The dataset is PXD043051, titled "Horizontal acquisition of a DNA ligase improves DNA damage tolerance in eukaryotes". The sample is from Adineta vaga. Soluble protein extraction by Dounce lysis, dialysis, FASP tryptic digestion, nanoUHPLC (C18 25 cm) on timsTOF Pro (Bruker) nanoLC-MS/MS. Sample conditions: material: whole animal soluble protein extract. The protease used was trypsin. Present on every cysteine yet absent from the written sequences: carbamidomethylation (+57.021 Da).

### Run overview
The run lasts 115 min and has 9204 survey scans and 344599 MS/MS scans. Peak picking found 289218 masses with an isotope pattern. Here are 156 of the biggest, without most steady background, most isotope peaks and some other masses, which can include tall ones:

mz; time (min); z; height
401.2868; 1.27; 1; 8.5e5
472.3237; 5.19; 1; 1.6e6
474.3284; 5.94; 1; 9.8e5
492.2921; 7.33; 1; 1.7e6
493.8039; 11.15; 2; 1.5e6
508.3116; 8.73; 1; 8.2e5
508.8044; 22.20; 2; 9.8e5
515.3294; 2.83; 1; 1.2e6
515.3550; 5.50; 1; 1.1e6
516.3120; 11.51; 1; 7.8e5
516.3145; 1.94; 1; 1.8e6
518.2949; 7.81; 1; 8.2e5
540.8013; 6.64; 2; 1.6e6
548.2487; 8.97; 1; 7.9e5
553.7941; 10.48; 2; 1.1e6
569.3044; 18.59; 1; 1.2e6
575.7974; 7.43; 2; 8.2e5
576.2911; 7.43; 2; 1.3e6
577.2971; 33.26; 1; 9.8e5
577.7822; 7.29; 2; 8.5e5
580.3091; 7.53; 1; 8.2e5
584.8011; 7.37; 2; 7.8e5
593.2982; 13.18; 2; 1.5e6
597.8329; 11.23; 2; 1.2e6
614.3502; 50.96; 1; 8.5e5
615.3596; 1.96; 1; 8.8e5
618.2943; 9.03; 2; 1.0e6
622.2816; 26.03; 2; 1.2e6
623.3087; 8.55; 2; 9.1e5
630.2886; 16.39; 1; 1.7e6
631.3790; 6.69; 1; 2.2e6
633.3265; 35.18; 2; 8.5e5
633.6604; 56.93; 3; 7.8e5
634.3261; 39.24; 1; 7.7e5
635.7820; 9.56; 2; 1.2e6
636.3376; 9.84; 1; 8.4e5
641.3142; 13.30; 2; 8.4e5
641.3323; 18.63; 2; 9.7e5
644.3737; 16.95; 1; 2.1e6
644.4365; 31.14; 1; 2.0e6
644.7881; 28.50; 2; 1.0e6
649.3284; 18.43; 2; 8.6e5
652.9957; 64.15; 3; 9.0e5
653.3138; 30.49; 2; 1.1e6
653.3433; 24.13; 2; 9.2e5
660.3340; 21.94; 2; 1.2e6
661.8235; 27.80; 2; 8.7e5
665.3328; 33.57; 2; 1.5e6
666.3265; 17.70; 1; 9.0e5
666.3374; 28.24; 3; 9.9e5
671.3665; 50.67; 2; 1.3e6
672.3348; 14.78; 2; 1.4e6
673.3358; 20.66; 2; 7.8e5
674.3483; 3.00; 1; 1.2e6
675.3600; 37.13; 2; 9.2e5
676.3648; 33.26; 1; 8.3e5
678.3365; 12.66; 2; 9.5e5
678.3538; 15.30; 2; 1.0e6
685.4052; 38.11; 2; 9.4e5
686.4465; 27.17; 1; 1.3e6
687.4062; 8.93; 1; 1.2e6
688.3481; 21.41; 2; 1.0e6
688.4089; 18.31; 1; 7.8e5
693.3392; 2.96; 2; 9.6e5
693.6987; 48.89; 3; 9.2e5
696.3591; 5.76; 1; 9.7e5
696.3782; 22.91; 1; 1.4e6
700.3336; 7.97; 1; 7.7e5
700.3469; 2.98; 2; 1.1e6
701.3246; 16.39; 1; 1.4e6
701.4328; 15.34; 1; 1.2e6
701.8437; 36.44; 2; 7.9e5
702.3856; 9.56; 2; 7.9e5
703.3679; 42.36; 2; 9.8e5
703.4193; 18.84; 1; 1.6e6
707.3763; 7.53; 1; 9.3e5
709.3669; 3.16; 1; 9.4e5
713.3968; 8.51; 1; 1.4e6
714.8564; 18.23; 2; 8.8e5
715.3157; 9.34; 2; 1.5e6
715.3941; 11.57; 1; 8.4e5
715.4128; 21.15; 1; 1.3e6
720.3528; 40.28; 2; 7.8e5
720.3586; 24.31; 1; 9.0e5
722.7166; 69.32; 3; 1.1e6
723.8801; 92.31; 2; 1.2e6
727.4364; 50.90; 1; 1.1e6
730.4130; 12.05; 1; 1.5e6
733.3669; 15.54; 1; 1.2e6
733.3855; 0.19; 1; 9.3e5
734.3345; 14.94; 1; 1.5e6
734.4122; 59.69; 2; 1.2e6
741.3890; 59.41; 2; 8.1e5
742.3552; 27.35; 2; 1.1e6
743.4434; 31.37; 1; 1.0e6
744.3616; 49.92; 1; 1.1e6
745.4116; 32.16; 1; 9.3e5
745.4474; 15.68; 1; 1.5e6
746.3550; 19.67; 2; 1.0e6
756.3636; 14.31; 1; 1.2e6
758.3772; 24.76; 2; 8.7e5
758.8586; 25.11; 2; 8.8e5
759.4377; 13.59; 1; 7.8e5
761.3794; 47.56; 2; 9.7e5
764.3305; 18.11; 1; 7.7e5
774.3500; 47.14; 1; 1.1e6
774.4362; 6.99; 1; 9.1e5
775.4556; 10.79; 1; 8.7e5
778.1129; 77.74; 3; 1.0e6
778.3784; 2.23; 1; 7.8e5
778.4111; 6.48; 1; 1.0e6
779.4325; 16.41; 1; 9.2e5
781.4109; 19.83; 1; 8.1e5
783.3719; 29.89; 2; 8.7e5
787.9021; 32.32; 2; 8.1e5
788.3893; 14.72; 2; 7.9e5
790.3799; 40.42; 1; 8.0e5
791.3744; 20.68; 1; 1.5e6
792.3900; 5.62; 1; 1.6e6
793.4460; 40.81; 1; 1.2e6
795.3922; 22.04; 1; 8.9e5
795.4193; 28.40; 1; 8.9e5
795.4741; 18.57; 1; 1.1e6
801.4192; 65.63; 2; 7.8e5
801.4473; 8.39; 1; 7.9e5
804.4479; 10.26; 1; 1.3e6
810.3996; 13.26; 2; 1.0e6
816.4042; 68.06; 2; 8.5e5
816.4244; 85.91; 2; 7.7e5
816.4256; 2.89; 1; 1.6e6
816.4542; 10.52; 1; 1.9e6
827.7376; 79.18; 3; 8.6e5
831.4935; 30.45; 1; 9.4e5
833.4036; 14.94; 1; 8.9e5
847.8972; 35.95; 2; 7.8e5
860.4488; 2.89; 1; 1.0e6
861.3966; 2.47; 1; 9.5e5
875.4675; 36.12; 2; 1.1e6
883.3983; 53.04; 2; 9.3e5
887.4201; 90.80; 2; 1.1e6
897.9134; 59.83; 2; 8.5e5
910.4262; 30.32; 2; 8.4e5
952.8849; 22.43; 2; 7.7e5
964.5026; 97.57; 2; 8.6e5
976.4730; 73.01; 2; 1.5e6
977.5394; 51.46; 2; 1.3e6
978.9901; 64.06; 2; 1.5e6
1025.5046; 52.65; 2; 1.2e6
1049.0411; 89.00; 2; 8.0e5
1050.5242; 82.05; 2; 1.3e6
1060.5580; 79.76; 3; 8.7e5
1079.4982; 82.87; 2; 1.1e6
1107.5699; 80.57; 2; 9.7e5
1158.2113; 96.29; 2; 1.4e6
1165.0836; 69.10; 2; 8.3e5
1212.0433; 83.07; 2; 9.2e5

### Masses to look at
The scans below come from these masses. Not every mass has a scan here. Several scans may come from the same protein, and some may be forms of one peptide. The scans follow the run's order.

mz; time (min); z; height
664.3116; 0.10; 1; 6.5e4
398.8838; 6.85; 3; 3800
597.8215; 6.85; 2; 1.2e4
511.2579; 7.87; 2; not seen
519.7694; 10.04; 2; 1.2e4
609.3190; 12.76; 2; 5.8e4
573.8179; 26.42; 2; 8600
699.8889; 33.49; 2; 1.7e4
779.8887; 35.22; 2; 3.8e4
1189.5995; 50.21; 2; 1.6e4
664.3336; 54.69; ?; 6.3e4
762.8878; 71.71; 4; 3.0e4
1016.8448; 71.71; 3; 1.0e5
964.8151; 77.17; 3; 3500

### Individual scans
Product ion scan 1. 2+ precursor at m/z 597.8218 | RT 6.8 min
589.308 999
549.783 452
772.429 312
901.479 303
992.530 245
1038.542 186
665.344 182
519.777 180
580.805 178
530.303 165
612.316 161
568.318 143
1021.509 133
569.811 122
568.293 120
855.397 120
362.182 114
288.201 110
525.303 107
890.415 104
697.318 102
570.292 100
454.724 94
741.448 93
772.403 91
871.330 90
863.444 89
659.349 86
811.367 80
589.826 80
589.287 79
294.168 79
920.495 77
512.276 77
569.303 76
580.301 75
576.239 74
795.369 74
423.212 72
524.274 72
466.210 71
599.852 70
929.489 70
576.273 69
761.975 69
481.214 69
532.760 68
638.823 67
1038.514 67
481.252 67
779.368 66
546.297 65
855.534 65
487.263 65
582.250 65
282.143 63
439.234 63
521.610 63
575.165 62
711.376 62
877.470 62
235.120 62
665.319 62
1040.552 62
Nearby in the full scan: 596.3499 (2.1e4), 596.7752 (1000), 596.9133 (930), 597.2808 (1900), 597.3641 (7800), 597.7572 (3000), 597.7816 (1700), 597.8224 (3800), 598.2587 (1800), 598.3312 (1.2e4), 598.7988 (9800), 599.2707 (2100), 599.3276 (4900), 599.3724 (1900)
Annotated peaks:
y2 +LR: 288.201
y4 +NQ: 530.303
y5 +E: 659.349
y6 +L: 772.429
y7 +E: 901.479
y8 +H: 1038.542
y8²⁺: 519.777
b2 +RH: 294.168
b3 +E: 423.212
b5 +LE: 665.344
b6 +N: 779.368
y8-NH3: 1021.509
b7-NH3: 890.415
parent-NH3²⁺: 589.308
Matches:
  RHELENQLR: 0.99
Protein: Rootletin-like protein (EDS130_LOCUS27565, A0A814ZHU5, Adineta ricciae)

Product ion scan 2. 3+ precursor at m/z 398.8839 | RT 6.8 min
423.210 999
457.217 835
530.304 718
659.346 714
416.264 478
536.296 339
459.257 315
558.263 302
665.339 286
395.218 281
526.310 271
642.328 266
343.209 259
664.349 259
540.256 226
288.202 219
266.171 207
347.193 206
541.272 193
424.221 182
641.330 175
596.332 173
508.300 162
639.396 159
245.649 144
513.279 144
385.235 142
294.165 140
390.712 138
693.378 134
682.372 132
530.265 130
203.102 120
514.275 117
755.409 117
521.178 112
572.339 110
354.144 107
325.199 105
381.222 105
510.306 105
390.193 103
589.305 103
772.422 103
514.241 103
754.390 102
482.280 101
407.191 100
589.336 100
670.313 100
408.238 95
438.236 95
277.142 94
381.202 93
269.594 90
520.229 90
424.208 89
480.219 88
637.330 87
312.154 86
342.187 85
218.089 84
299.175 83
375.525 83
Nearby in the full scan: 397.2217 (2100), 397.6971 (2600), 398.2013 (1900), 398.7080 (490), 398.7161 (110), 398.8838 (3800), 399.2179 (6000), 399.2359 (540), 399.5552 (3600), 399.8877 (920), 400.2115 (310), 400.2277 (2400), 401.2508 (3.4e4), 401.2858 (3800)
Same neutral mass as scan 1, at another charge and at about the same time. The peaks in common include that scan's b2, b3, b5, y2, y4, y5 and y6.
Annotated peaks:
y2 +LR: 288.202
y3 +Q: 416.264
y4 +N: 530.304
y5 +E: 659.346
y6 +L: 772.422
b2 +RH: 294.165
b3 +E: 423.210
b4 +L: 536.296
b5 +E: 665.339
b6²⁺ +N: 390.193
y4-NH3: 513.279
y5-H2O: 641.330
y5-NH3: 642.328
y6-NH3: 755.409
b2-NH3: 277.142
b3-H2O²⁺: 203.102
a2: 266.171
a3: 395.218
a4: 508.300
Matches:
  RHELENQLR: 0.99
Protein: Rootletin-like protein (EDS130_LOCUS27565, A0A814ZHU5, Adineta ricciae)

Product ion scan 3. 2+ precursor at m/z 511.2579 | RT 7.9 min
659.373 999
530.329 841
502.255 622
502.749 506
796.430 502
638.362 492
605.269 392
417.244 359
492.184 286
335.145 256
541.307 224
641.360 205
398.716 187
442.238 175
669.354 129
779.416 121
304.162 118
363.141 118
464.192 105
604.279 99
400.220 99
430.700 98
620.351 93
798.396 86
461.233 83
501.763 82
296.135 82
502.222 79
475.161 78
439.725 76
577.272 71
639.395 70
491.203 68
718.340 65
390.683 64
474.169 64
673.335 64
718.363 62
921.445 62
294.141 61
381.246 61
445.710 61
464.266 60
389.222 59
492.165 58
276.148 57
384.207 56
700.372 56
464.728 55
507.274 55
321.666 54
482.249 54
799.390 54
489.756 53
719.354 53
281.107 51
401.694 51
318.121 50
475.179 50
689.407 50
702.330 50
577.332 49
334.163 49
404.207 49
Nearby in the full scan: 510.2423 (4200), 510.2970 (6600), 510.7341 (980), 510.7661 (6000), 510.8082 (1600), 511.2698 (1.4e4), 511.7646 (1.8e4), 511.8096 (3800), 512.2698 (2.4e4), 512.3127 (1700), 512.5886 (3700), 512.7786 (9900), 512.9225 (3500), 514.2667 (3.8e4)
Annotated peaks:
y2 +ER: 304.162
y3 +L: 417.244
y4 +L: 530.329
y5 +E: 659.373
y6 +H: 796.430
y6²⁺: 398.716
b3 +QN(-17.03)H: 363.141
b4 +E: 492.184
b5 +L: 605.269
y3-NH3: 400.220
y5-H2O: 641.360
b4-H2O: 474.169
b4-NH3: 475.161
a3: 335.145
a4: 464.192
a5: 577.272
parent-H2O²⁺: 502.255
parent-NH3²⁺: 502.749
Matches:
  QN(-17.03)HELLER: 0.45
  Q(-17.03)NHELLER: 0.30
Protein: Rootletin-like protein (EDS130_LOCUS27565, A0A814ZHU5, Adineta ricciae), if the peptide is right

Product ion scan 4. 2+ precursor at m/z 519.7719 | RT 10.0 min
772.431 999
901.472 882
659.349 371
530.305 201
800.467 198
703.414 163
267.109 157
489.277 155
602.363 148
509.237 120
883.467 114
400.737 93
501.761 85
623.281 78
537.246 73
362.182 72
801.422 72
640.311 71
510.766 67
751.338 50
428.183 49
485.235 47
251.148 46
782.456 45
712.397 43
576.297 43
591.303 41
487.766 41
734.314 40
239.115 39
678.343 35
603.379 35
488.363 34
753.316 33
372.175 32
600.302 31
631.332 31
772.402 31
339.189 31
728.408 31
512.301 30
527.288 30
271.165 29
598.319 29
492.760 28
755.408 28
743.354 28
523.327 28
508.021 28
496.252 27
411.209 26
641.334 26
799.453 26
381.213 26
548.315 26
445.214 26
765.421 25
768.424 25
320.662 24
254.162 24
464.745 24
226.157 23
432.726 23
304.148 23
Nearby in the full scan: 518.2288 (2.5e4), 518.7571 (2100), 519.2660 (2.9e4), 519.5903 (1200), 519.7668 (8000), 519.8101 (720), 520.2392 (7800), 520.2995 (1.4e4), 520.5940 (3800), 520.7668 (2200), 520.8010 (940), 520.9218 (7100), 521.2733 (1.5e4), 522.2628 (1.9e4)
Against scan 1, the neutral mass is about 156.10 Da lighter. The peaks in common include scan 1's y4, y5, y6 and y7. Shifted by that mass: scan 1's b3 to 267.109 (b2 here), b5 to 509.237 (b4 here), b6 to 623.281 (b5 here).
Annotated peaks:
y4: 530.305
y5 +E: 659.349
y6 +L: 772.431
y7 +E: 901.472
b2 +HE: 267.109
b4 +LE: 509.237
b5 +N: 623.281
b6 +Q: 751.338
y5-H2O: 641.334
y6-NH3: 755.408
y7-H2O: 883.467
b3-H2O: 362.182
b6-NH3: 734.314
a2: 239.115
parent-H2O²⁺: 510.766
internal-ELE: 372.175
internal-LENQ: 485.235
Matches:
  HELENQLR: 0.99
Protein: Rootletin-like protein (EDS130_LOCUS27565, A0A814ZHU5, Adineta ricciae)

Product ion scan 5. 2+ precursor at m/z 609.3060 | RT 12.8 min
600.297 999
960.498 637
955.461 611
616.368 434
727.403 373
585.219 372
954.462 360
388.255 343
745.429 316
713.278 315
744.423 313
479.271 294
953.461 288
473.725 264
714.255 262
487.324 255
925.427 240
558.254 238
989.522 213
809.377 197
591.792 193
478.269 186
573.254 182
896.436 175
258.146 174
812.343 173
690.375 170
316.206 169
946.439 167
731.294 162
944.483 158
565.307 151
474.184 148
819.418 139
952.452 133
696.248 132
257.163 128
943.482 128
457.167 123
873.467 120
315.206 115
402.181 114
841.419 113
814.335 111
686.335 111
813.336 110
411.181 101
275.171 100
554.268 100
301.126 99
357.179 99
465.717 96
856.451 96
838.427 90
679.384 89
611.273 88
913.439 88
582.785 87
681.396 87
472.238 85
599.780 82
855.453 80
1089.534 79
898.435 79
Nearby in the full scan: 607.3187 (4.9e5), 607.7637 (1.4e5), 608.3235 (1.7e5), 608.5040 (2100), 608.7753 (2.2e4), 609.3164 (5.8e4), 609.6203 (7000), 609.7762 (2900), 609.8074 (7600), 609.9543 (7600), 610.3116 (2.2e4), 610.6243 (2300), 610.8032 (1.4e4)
Annotated peaks:
y2 +QK: 275.171
y3 +I: 388.255
y4 +V: 487.324
y5 +E: 616.368
y6 +Q: 744.423
y7 +E: 873.467
y8 +S: 960.498
y9 +E: 1089.534
b4: 474.184
y2-H2O: 257.163
y2-NH3: 258.146
y6-NH3: 727.403
y7-H2O: 855.453
y8-NH3: 943.482
y8-NH3²⁺: 472.238
b5-NH3: 585.219
b6-H2O: 713.278
b6-NH3: 714.255
b7-H2O: 812.343
b8-H2O: 925.427
parent-H2O²⁺: 600.297
internal-QEV: 357.179
Matches:
  QESEQEVIQK: 0.99
Protein: Rootletin-like protein (EDS130_LOCUS27565, A0A814ZHU5, Adineta ricciae)

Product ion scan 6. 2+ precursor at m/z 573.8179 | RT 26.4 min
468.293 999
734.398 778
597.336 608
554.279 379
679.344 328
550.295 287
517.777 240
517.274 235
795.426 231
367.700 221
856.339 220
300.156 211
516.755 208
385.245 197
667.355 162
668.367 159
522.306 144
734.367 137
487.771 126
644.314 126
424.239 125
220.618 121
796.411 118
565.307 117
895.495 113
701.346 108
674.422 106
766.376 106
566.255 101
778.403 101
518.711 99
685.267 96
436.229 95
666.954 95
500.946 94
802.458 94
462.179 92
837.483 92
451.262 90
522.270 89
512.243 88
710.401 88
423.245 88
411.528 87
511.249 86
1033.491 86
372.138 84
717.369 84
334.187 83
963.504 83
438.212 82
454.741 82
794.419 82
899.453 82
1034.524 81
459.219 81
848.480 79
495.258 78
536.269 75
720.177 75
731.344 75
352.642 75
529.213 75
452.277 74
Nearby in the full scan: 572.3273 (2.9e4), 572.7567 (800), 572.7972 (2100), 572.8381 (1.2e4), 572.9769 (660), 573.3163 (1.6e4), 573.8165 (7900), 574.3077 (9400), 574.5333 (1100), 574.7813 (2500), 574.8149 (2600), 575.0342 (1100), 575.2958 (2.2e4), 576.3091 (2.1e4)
Annotated peaks:
y4: 468.293
y5 +E: 597.336
y6 +H: 734.398
y6²⁺: 367.700
y7²⁺ +I: 424.239
y9²⁺ +AD: 517.274
b3 +LAD: 300.156
b5 +IH: 550.295
b6 +E: 679.344
y4-NH3: 451.262
y6-NH3: 717.369
a5: 522.306
parent-NH3²⁺: 565.307
y9²⁺+i: 517.777
Matches:
  LADIHEPPVR: 0.90
Protein: Rootletin-like protein (EDS130_LOCUS27565, A0A814ZHU5, Adineta ricciae)

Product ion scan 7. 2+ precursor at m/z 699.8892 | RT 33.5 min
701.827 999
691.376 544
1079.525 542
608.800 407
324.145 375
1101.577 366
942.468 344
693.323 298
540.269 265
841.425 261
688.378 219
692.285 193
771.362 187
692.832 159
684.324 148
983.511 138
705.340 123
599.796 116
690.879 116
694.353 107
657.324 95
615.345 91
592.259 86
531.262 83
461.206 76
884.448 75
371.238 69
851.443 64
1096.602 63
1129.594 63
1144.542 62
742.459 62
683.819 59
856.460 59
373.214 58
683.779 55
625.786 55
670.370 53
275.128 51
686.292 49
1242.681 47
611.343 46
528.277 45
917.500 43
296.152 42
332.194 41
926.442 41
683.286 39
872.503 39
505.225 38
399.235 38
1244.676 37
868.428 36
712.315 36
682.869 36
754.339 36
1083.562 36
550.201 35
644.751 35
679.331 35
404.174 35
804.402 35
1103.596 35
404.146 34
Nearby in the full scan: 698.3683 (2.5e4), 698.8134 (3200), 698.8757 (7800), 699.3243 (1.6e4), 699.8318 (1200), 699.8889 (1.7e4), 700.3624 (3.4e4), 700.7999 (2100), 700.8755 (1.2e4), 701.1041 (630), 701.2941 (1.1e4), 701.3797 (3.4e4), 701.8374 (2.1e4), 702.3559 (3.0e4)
Annotated peaks:
y6: 742.459
y9 +EEE: 1129.594
y10 +L: 1242.681
b3 +RLE: 399.235
b4 +E: 528.277
b5 +E: 657.324
b6 +N: 771.362
b7 +I: 884.448
b8 +V: 983.511
b9 +L: 1096.602
b6-NH3: 754.339
a3: 371.238
parent-H2O²⁺: 690.879
parent-NH3²⁺: 691.376
Matches:
  RLEEENIVLQR: 0.99
Protein: Rootletin-like protein (EDS130_LOCUS27565, A0A814ZHU5, Adineta ricciae)

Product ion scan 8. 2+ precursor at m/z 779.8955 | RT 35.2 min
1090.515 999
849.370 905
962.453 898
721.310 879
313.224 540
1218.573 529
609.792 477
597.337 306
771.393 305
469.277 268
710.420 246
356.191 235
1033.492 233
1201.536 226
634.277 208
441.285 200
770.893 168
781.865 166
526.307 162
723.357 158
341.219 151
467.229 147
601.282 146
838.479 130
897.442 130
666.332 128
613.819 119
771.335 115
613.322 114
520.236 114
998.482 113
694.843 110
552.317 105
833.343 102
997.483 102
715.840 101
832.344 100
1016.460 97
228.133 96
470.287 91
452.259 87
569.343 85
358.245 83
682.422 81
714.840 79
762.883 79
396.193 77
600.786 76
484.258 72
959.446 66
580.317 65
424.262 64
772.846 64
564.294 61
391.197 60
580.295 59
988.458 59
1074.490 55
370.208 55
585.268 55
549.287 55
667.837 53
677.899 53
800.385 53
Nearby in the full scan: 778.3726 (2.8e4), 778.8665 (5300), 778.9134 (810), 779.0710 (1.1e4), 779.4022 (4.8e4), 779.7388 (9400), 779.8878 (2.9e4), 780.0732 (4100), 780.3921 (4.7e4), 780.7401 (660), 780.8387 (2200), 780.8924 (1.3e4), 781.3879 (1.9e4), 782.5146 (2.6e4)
Annotated peaks:
y3 +SER: 391.197
y4 +E: 520.236
y5 +N: 634.277
y6 +S: 721.310
y7 +Q: 849.370
y8 +L: 962.453
y9 +A: 1033.492
y10 +G: 1090.515
y11 +Q: 1218.573
y11²⁺: 609.792
y12²⁺ +I: 666.332
y13²⁺ +G: 694.843
y14²⁺ +G: 723.357
b3 +LGG: 228.133
b4 +I: 341.219
b5 +Q: 469.277
b7 +GA: 597.337
b8 +L: 710.420
b9 +Q: 838.479
y7-NH3: 832.344
y9-NH3: 1016.460
y11-NH3: 1201.536
y11-H2O²⁺: 600.786
y11-NH3²⁺: 601.282
y14-NH3²⁺: 714.840
a4: 313.224
a5: 441.285
a7: 569.343
a8: 682.422
parent-H2O²⁺: 770.893
internal-GGIQ: 356.191
internal-IQGA: 370.208
parent-H2O²⁺+i: 771.393
y7-NH3+i: 833.343
Matches:
  LGGIQGALQSNESER: 0.99
Protein: Rootletin-like protein (EDS130_LOCUS27565, A0A814ZHU5, Adineta ricciae)

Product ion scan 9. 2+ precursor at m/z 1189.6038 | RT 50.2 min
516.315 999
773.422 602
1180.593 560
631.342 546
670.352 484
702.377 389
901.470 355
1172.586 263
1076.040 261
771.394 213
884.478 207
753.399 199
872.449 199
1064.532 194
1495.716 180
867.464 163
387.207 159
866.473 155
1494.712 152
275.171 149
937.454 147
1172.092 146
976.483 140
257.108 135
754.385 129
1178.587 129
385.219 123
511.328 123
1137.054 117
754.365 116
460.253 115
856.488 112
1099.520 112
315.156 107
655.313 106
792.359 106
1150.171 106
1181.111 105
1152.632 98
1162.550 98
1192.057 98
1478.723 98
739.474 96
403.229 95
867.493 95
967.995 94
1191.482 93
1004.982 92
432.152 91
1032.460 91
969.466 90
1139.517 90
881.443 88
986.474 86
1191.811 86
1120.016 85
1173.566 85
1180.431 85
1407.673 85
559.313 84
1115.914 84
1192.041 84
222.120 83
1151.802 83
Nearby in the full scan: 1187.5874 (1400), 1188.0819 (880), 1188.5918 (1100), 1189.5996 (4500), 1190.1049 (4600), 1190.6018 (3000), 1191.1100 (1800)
Annotated peaks:
y2 +QK: 275.171
y3 +Q: 403.229
y4 +L: 516.315
y5 +D: 631.342
y6 +A: 702.377
y7 +A: 773.422
y8 +Q: 901.470
y9 +Y: 1064.532
y10 +N: 1178.587
y12 +QT: 1407.673
y13 +S: 1494.712
y19²⁺: 1076.040
b6: 670.352
b7 +T: 771.394
b8 +L: 884.478
y3-H2O: 385.219
b7-H2O: 753.399
b7-NH3: 754.365
b8-H2O: 866.473
b8-NH3: 867.464
a8: 856.488
parent-H2O²⁺: 1180.593
parent-NH3²⁺: 1181.111
y13+i: 1495.716
Matches:
  VQSLNQTLSQTNYQAADLQQK: 0.99
Protein: Rootletin-like protein (EDS130_LOCUS27565, A0A814ZHU5, Adineta ricciae)

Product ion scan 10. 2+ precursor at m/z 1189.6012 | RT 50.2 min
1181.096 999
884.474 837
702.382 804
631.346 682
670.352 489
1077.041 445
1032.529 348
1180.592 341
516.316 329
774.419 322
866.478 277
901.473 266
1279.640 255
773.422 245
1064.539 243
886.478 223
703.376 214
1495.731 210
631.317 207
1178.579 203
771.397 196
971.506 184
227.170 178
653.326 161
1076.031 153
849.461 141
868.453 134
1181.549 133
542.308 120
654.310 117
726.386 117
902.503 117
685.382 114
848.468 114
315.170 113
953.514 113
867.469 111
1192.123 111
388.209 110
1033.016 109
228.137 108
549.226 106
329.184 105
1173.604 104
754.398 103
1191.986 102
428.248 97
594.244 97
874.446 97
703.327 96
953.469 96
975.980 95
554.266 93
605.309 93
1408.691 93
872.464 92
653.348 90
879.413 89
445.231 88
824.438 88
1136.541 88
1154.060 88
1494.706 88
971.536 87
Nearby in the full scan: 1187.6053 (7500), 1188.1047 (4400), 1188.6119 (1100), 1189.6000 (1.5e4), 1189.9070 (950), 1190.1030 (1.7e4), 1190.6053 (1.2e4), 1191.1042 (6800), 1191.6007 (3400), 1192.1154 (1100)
The same precursor as scan 9 and at about the same time. The peaks in common include that scan's y5, y6, y7, y8, y9, y10, y13 and y19²⁺.
Annotated peaks:
y4: 516.316
y5 +D: 631.346
y6 +A: 702.382
y7 +A: 773.422
y8 +Q: 901.473
y9 +Y: 1064.539
y10 +N: 1178.579
y11 +T: 1279.640
y13 +SQ: 1494.706
y17²⁺: 975.980
y18²⁺ +L: 1032.529
y19²⁺ +S: 1076.031
b2 +VQ: 228.137
b3 +S: 315.170
b4 +L: 428.248
b6 +NQ: 670.352
b7 +T: 771.397
b8 +L: 884.474
b9 +S: 971.506
y11-H2O²⁺: 631.317
b6-NH3: 653.326
b8-H2O: 866.478
b8-NH3: 867.469
b9-H2O: 953.514
parent-H2O²⁺: 1180.592
parent-NH3²⁺: 1181.096
internal-QSL: 329.184
Matches:
  VQSLNQTLSQTNYQAADLQQK: 0.99
Protein: Rootletin-like protein (EDS130_LOCUS27565, A0A814ZHU5, Adineta ricciae)

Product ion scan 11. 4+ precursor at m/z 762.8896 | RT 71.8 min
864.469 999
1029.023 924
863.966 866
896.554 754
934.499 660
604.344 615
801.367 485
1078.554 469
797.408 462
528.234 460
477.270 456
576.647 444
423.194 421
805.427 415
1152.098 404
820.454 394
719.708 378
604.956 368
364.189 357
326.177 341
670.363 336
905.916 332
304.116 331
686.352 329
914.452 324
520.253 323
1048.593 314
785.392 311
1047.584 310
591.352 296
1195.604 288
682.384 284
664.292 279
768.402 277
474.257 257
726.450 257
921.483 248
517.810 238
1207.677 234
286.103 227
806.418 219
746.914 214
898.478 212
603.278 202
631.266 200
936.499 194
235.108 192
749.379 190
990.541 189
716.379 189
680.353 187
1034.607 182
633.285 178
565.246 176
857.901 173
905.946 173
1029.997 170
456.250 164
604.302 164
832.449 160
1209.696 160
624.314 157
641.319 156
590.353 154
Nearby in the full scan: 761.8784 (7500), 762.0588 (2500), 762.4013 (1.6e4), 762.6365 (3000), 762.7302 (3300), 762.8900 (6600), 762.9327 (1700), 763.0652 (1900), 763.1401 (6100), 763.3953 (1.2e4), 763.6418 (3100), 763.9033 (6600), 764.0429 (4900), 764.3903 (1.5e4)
Annotated peaks:
y5: 670.363
y6 +D: 785.392
y7 +L: 898.478
y10 +PVL: 1207.677
y10²⁺: 604.344
y13²⁺ +GLD: 746.914
y15²⁺ +PH: 863.966
y16²⁺ +D: 921.483
y18²⁺ +SQ: 1029.023
y18³⁺: 686.352
y19²⁺ +V: 1078.554
y20²⁺ +F: 1152.098
y20³⁺: 768.402
y21²⁺ +S: 1195.604
y21³⁺: 797.408
b3-H2O: 326.177
b5-H2O: 528.234
b6-H2O: 641.319
internal-TDS-H2O: 286.103
internal-TDS: 304.116
internal-PHGLD: 520.253
y15²⁺+i: 864.469
Matches:
  EITDSLSFVSQDPHGLDPVLLDHETKR: 0.90
Protein: Rootletin-like protein (EDS130_LOCUS27565, A0A814ZHU5, Adineta ricciae)

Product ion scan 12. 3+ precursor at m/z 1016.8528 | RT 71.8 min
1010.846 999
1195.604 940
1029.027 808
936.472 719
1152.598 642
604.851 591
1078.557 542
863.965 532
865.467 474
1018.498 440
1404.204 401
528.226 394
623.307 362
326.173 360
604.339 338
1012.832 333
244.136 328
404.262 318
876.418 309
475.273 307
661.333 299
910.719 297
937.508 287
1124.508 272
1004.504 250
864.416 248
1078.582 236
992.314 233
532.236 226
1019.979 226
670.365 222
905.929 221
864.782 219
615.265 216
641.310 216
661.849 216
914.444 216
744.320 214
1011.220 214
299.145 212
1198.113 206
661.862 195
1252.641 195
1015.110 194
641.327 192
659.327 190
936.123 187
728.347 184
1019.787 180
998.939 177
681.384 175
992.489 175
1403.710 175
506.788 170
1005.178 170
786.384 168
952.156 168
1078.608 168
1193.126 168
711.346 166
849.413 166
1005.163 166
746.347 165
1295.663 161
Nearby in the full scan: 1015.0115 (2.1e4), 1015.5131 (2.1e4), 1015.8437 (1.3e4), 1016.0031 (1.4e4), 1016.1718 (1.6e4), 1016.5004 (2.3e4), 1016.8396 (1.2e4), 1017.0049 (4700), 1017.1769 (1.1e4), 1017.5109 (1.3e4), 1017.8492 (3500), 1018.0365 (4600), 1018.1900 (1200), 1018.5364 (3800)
Same neutral mass as scan 11, in a different charge state and at about the same time. Recurring here: scan 11's y5, y10²⁺, y15²⁺, y18²⁺, y19²⁺ and y21²⁺.
Annotated peaks:
y3 +TKR: 404.262
y5 +HE: 670.365
y10²⁺: 604.339
y11²⁺ +D: 661.862
y15²⁺: 863.965
y18²⁺ +SQD: 1029.027
y19²⁺ +V: 1078.557
y21²⁺ +SF: 1195.604
y23²⁺ +SL: 1295.663
y25²⁺ +TD: 1403.710
b6: 659.327
b7 +S: 746.347
b9 +FV: 992.489
b3-H2O: 326.173
b5-H2O: 528.226
b6-H2O: 641.310
b7-H2O: 728.347
parent-H2O³⁺: 1010.846
y25²⁺+i: 1404.204
Matches:
  EITDSLSFVSQDPHGLDPVLLDHETKR: 0.90
Protein: Rootletin-like protein (EDS130_LOCUS27565, A0A814ZHU5, Adineta ricciae)

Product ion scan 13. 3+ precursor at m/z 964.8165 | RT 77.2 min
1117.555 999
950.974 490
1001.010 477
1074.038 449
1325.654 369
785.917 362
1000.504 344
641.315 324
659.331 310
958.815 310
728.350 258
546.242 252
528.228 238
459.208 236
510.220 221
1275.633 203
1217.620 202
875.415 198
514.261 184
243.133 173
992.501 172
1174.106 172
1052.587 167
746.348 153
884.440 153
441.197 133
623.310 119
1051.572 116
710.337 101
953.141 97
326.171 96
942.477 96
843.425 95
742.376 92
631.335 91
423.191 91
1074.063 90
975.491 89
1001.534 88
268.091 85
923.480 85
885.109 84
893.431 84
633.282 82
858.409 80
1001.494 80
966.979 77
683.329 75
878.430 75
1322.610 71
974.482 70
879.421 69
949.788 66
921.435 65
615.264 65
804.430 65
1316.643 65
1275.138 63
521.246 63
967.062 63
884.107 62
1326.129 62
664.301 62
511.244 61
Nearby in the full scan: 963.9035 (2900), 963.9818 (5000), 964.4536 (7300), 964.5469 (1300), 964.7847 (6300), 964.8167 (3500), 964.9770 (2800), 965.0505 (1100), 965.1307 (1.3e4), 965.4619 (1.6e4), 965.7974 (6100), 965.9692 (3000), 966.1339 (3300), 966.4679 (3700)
Relative to scan 11, the neutral mass is about 156.10 Da lighter. Moved by the same mass, divided by the ion's charge: that scan's y5 to 514.261 (y4 here), y7 to 742.376 (y6 here), y10 to 1051.572 (y9 here), y15²⁺ to 785.917 (y14²⁺ here), y16²⁺ to 843.425 (y15²⁺ here).
Annotated peaks:
y4: 514.261
y6 +LD: 742.376
y9 +PVL: 1051.572
y14²⁺: 785.917
y15²⁺ +D: 843.425
y17²⁺ +SQ: 950.974
y18²⁺ +V: 1000.504
y19²⁺ +F: 1074.038
y20²⁺ +S: 1117.555
y21²⁺ +L: 1174.106
y22²⁺ +S: 1217.620
y23²⁺ +D: 1275.138
y24²⁺ +T: 1325.654
y24³⁺: 884.107
b2 +EI: 243.133
b4 +TD: 459.208
b5 +S: 546.242
b6 +L: 659.331
b7 +S: 746.348
b8 +F: 893.431
b9 +V: 992.501
b12 +SQD: 1322.610
b17²⁺: 921.435
y11-H2O²⁺: 631.335
y17-NH3²⁺: 942.477
y24-H2O²⁺: 1316.643
b3-H2O: 326.171
b4-H2O: 441.197
b5-H2O: 528.228
b6-H2O: 641.315
b7-H2O: 728.350
b8-H2O: 875.415
b9-H2O: 974.482
parent-H2O³⁺: 958.815
y24³⁺+i: 884.440
y18²⁺+i: 1001.010
Matches:
  EITDSLSFVSQDPHGLDPVLLDHETK: 0.99
Protein: Rootletin-like protein (EDS130_LOCUS27565, A0A814ZHU5, Adineta ricciae)

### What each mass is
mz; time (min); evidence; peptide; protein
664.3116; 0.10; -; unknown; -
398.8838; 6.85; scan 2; RHELENQLR; Rootletin-like protein (A0A814ZHU5)
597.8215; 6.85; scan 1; RHELENQLR; Rootletin-like protein (A0A814ZHU5)
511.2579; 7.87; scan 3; QN(-17.03)HELLER (only a guess); Rootletin-like protein (A0A814ZHU5), if the peptide is right
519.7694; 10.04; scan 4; HELENQLR; Rootletin-like protein (A0A814ZHU5)
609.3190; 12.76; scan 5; QESEQEVIQK; Rootletin-like protein (A0A814ZHU5)
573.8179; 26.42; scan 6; LADIHEPPVR; Rootletin-like protein (A0A814ZHU5)
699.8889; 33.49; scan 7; RLEEENIVLQR; Rootletin-like protein (A0A814ZHU5)
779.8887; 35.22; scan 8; LGGIQGALQSNESER; Rootletin-like protein (A0A814ZHU5)
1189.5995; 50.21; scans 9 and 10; VQSLNQTLSQTNYQAADLQQK; Rootletin-like protein (A0A814ZHU5)
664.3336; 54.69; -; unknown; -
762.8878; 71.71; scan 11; EITDSLSFVSQDPHGLDPVLLDHETKR; Rootletin-like protein (A0A814ZHU5)
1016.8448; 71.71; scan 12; EITDSLSFVSQDPHGLDPVLLDHETKR; Rootletin-like protein (A0A814ZHU5)
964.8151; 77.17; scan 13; EITDSLSFVSQDPHGLDPVLLDHETK; Rootletin-like protein (A0A814ZHU5)

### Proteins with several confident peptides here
- Scans 1, 2, 4, 5, 6, 7, 8, 9, 10, 11, 12 and 13: 9 peptides of Rootletin-like protein (EDS130_LOCUS27565, A0A814ZHU5, Adineta ricciae). These scans cover residues 1341-1376, 1418-1426, 1436-1445, 1523-1533 and 1634-1670 of its 1715 residues. Scan 3 may belong here too.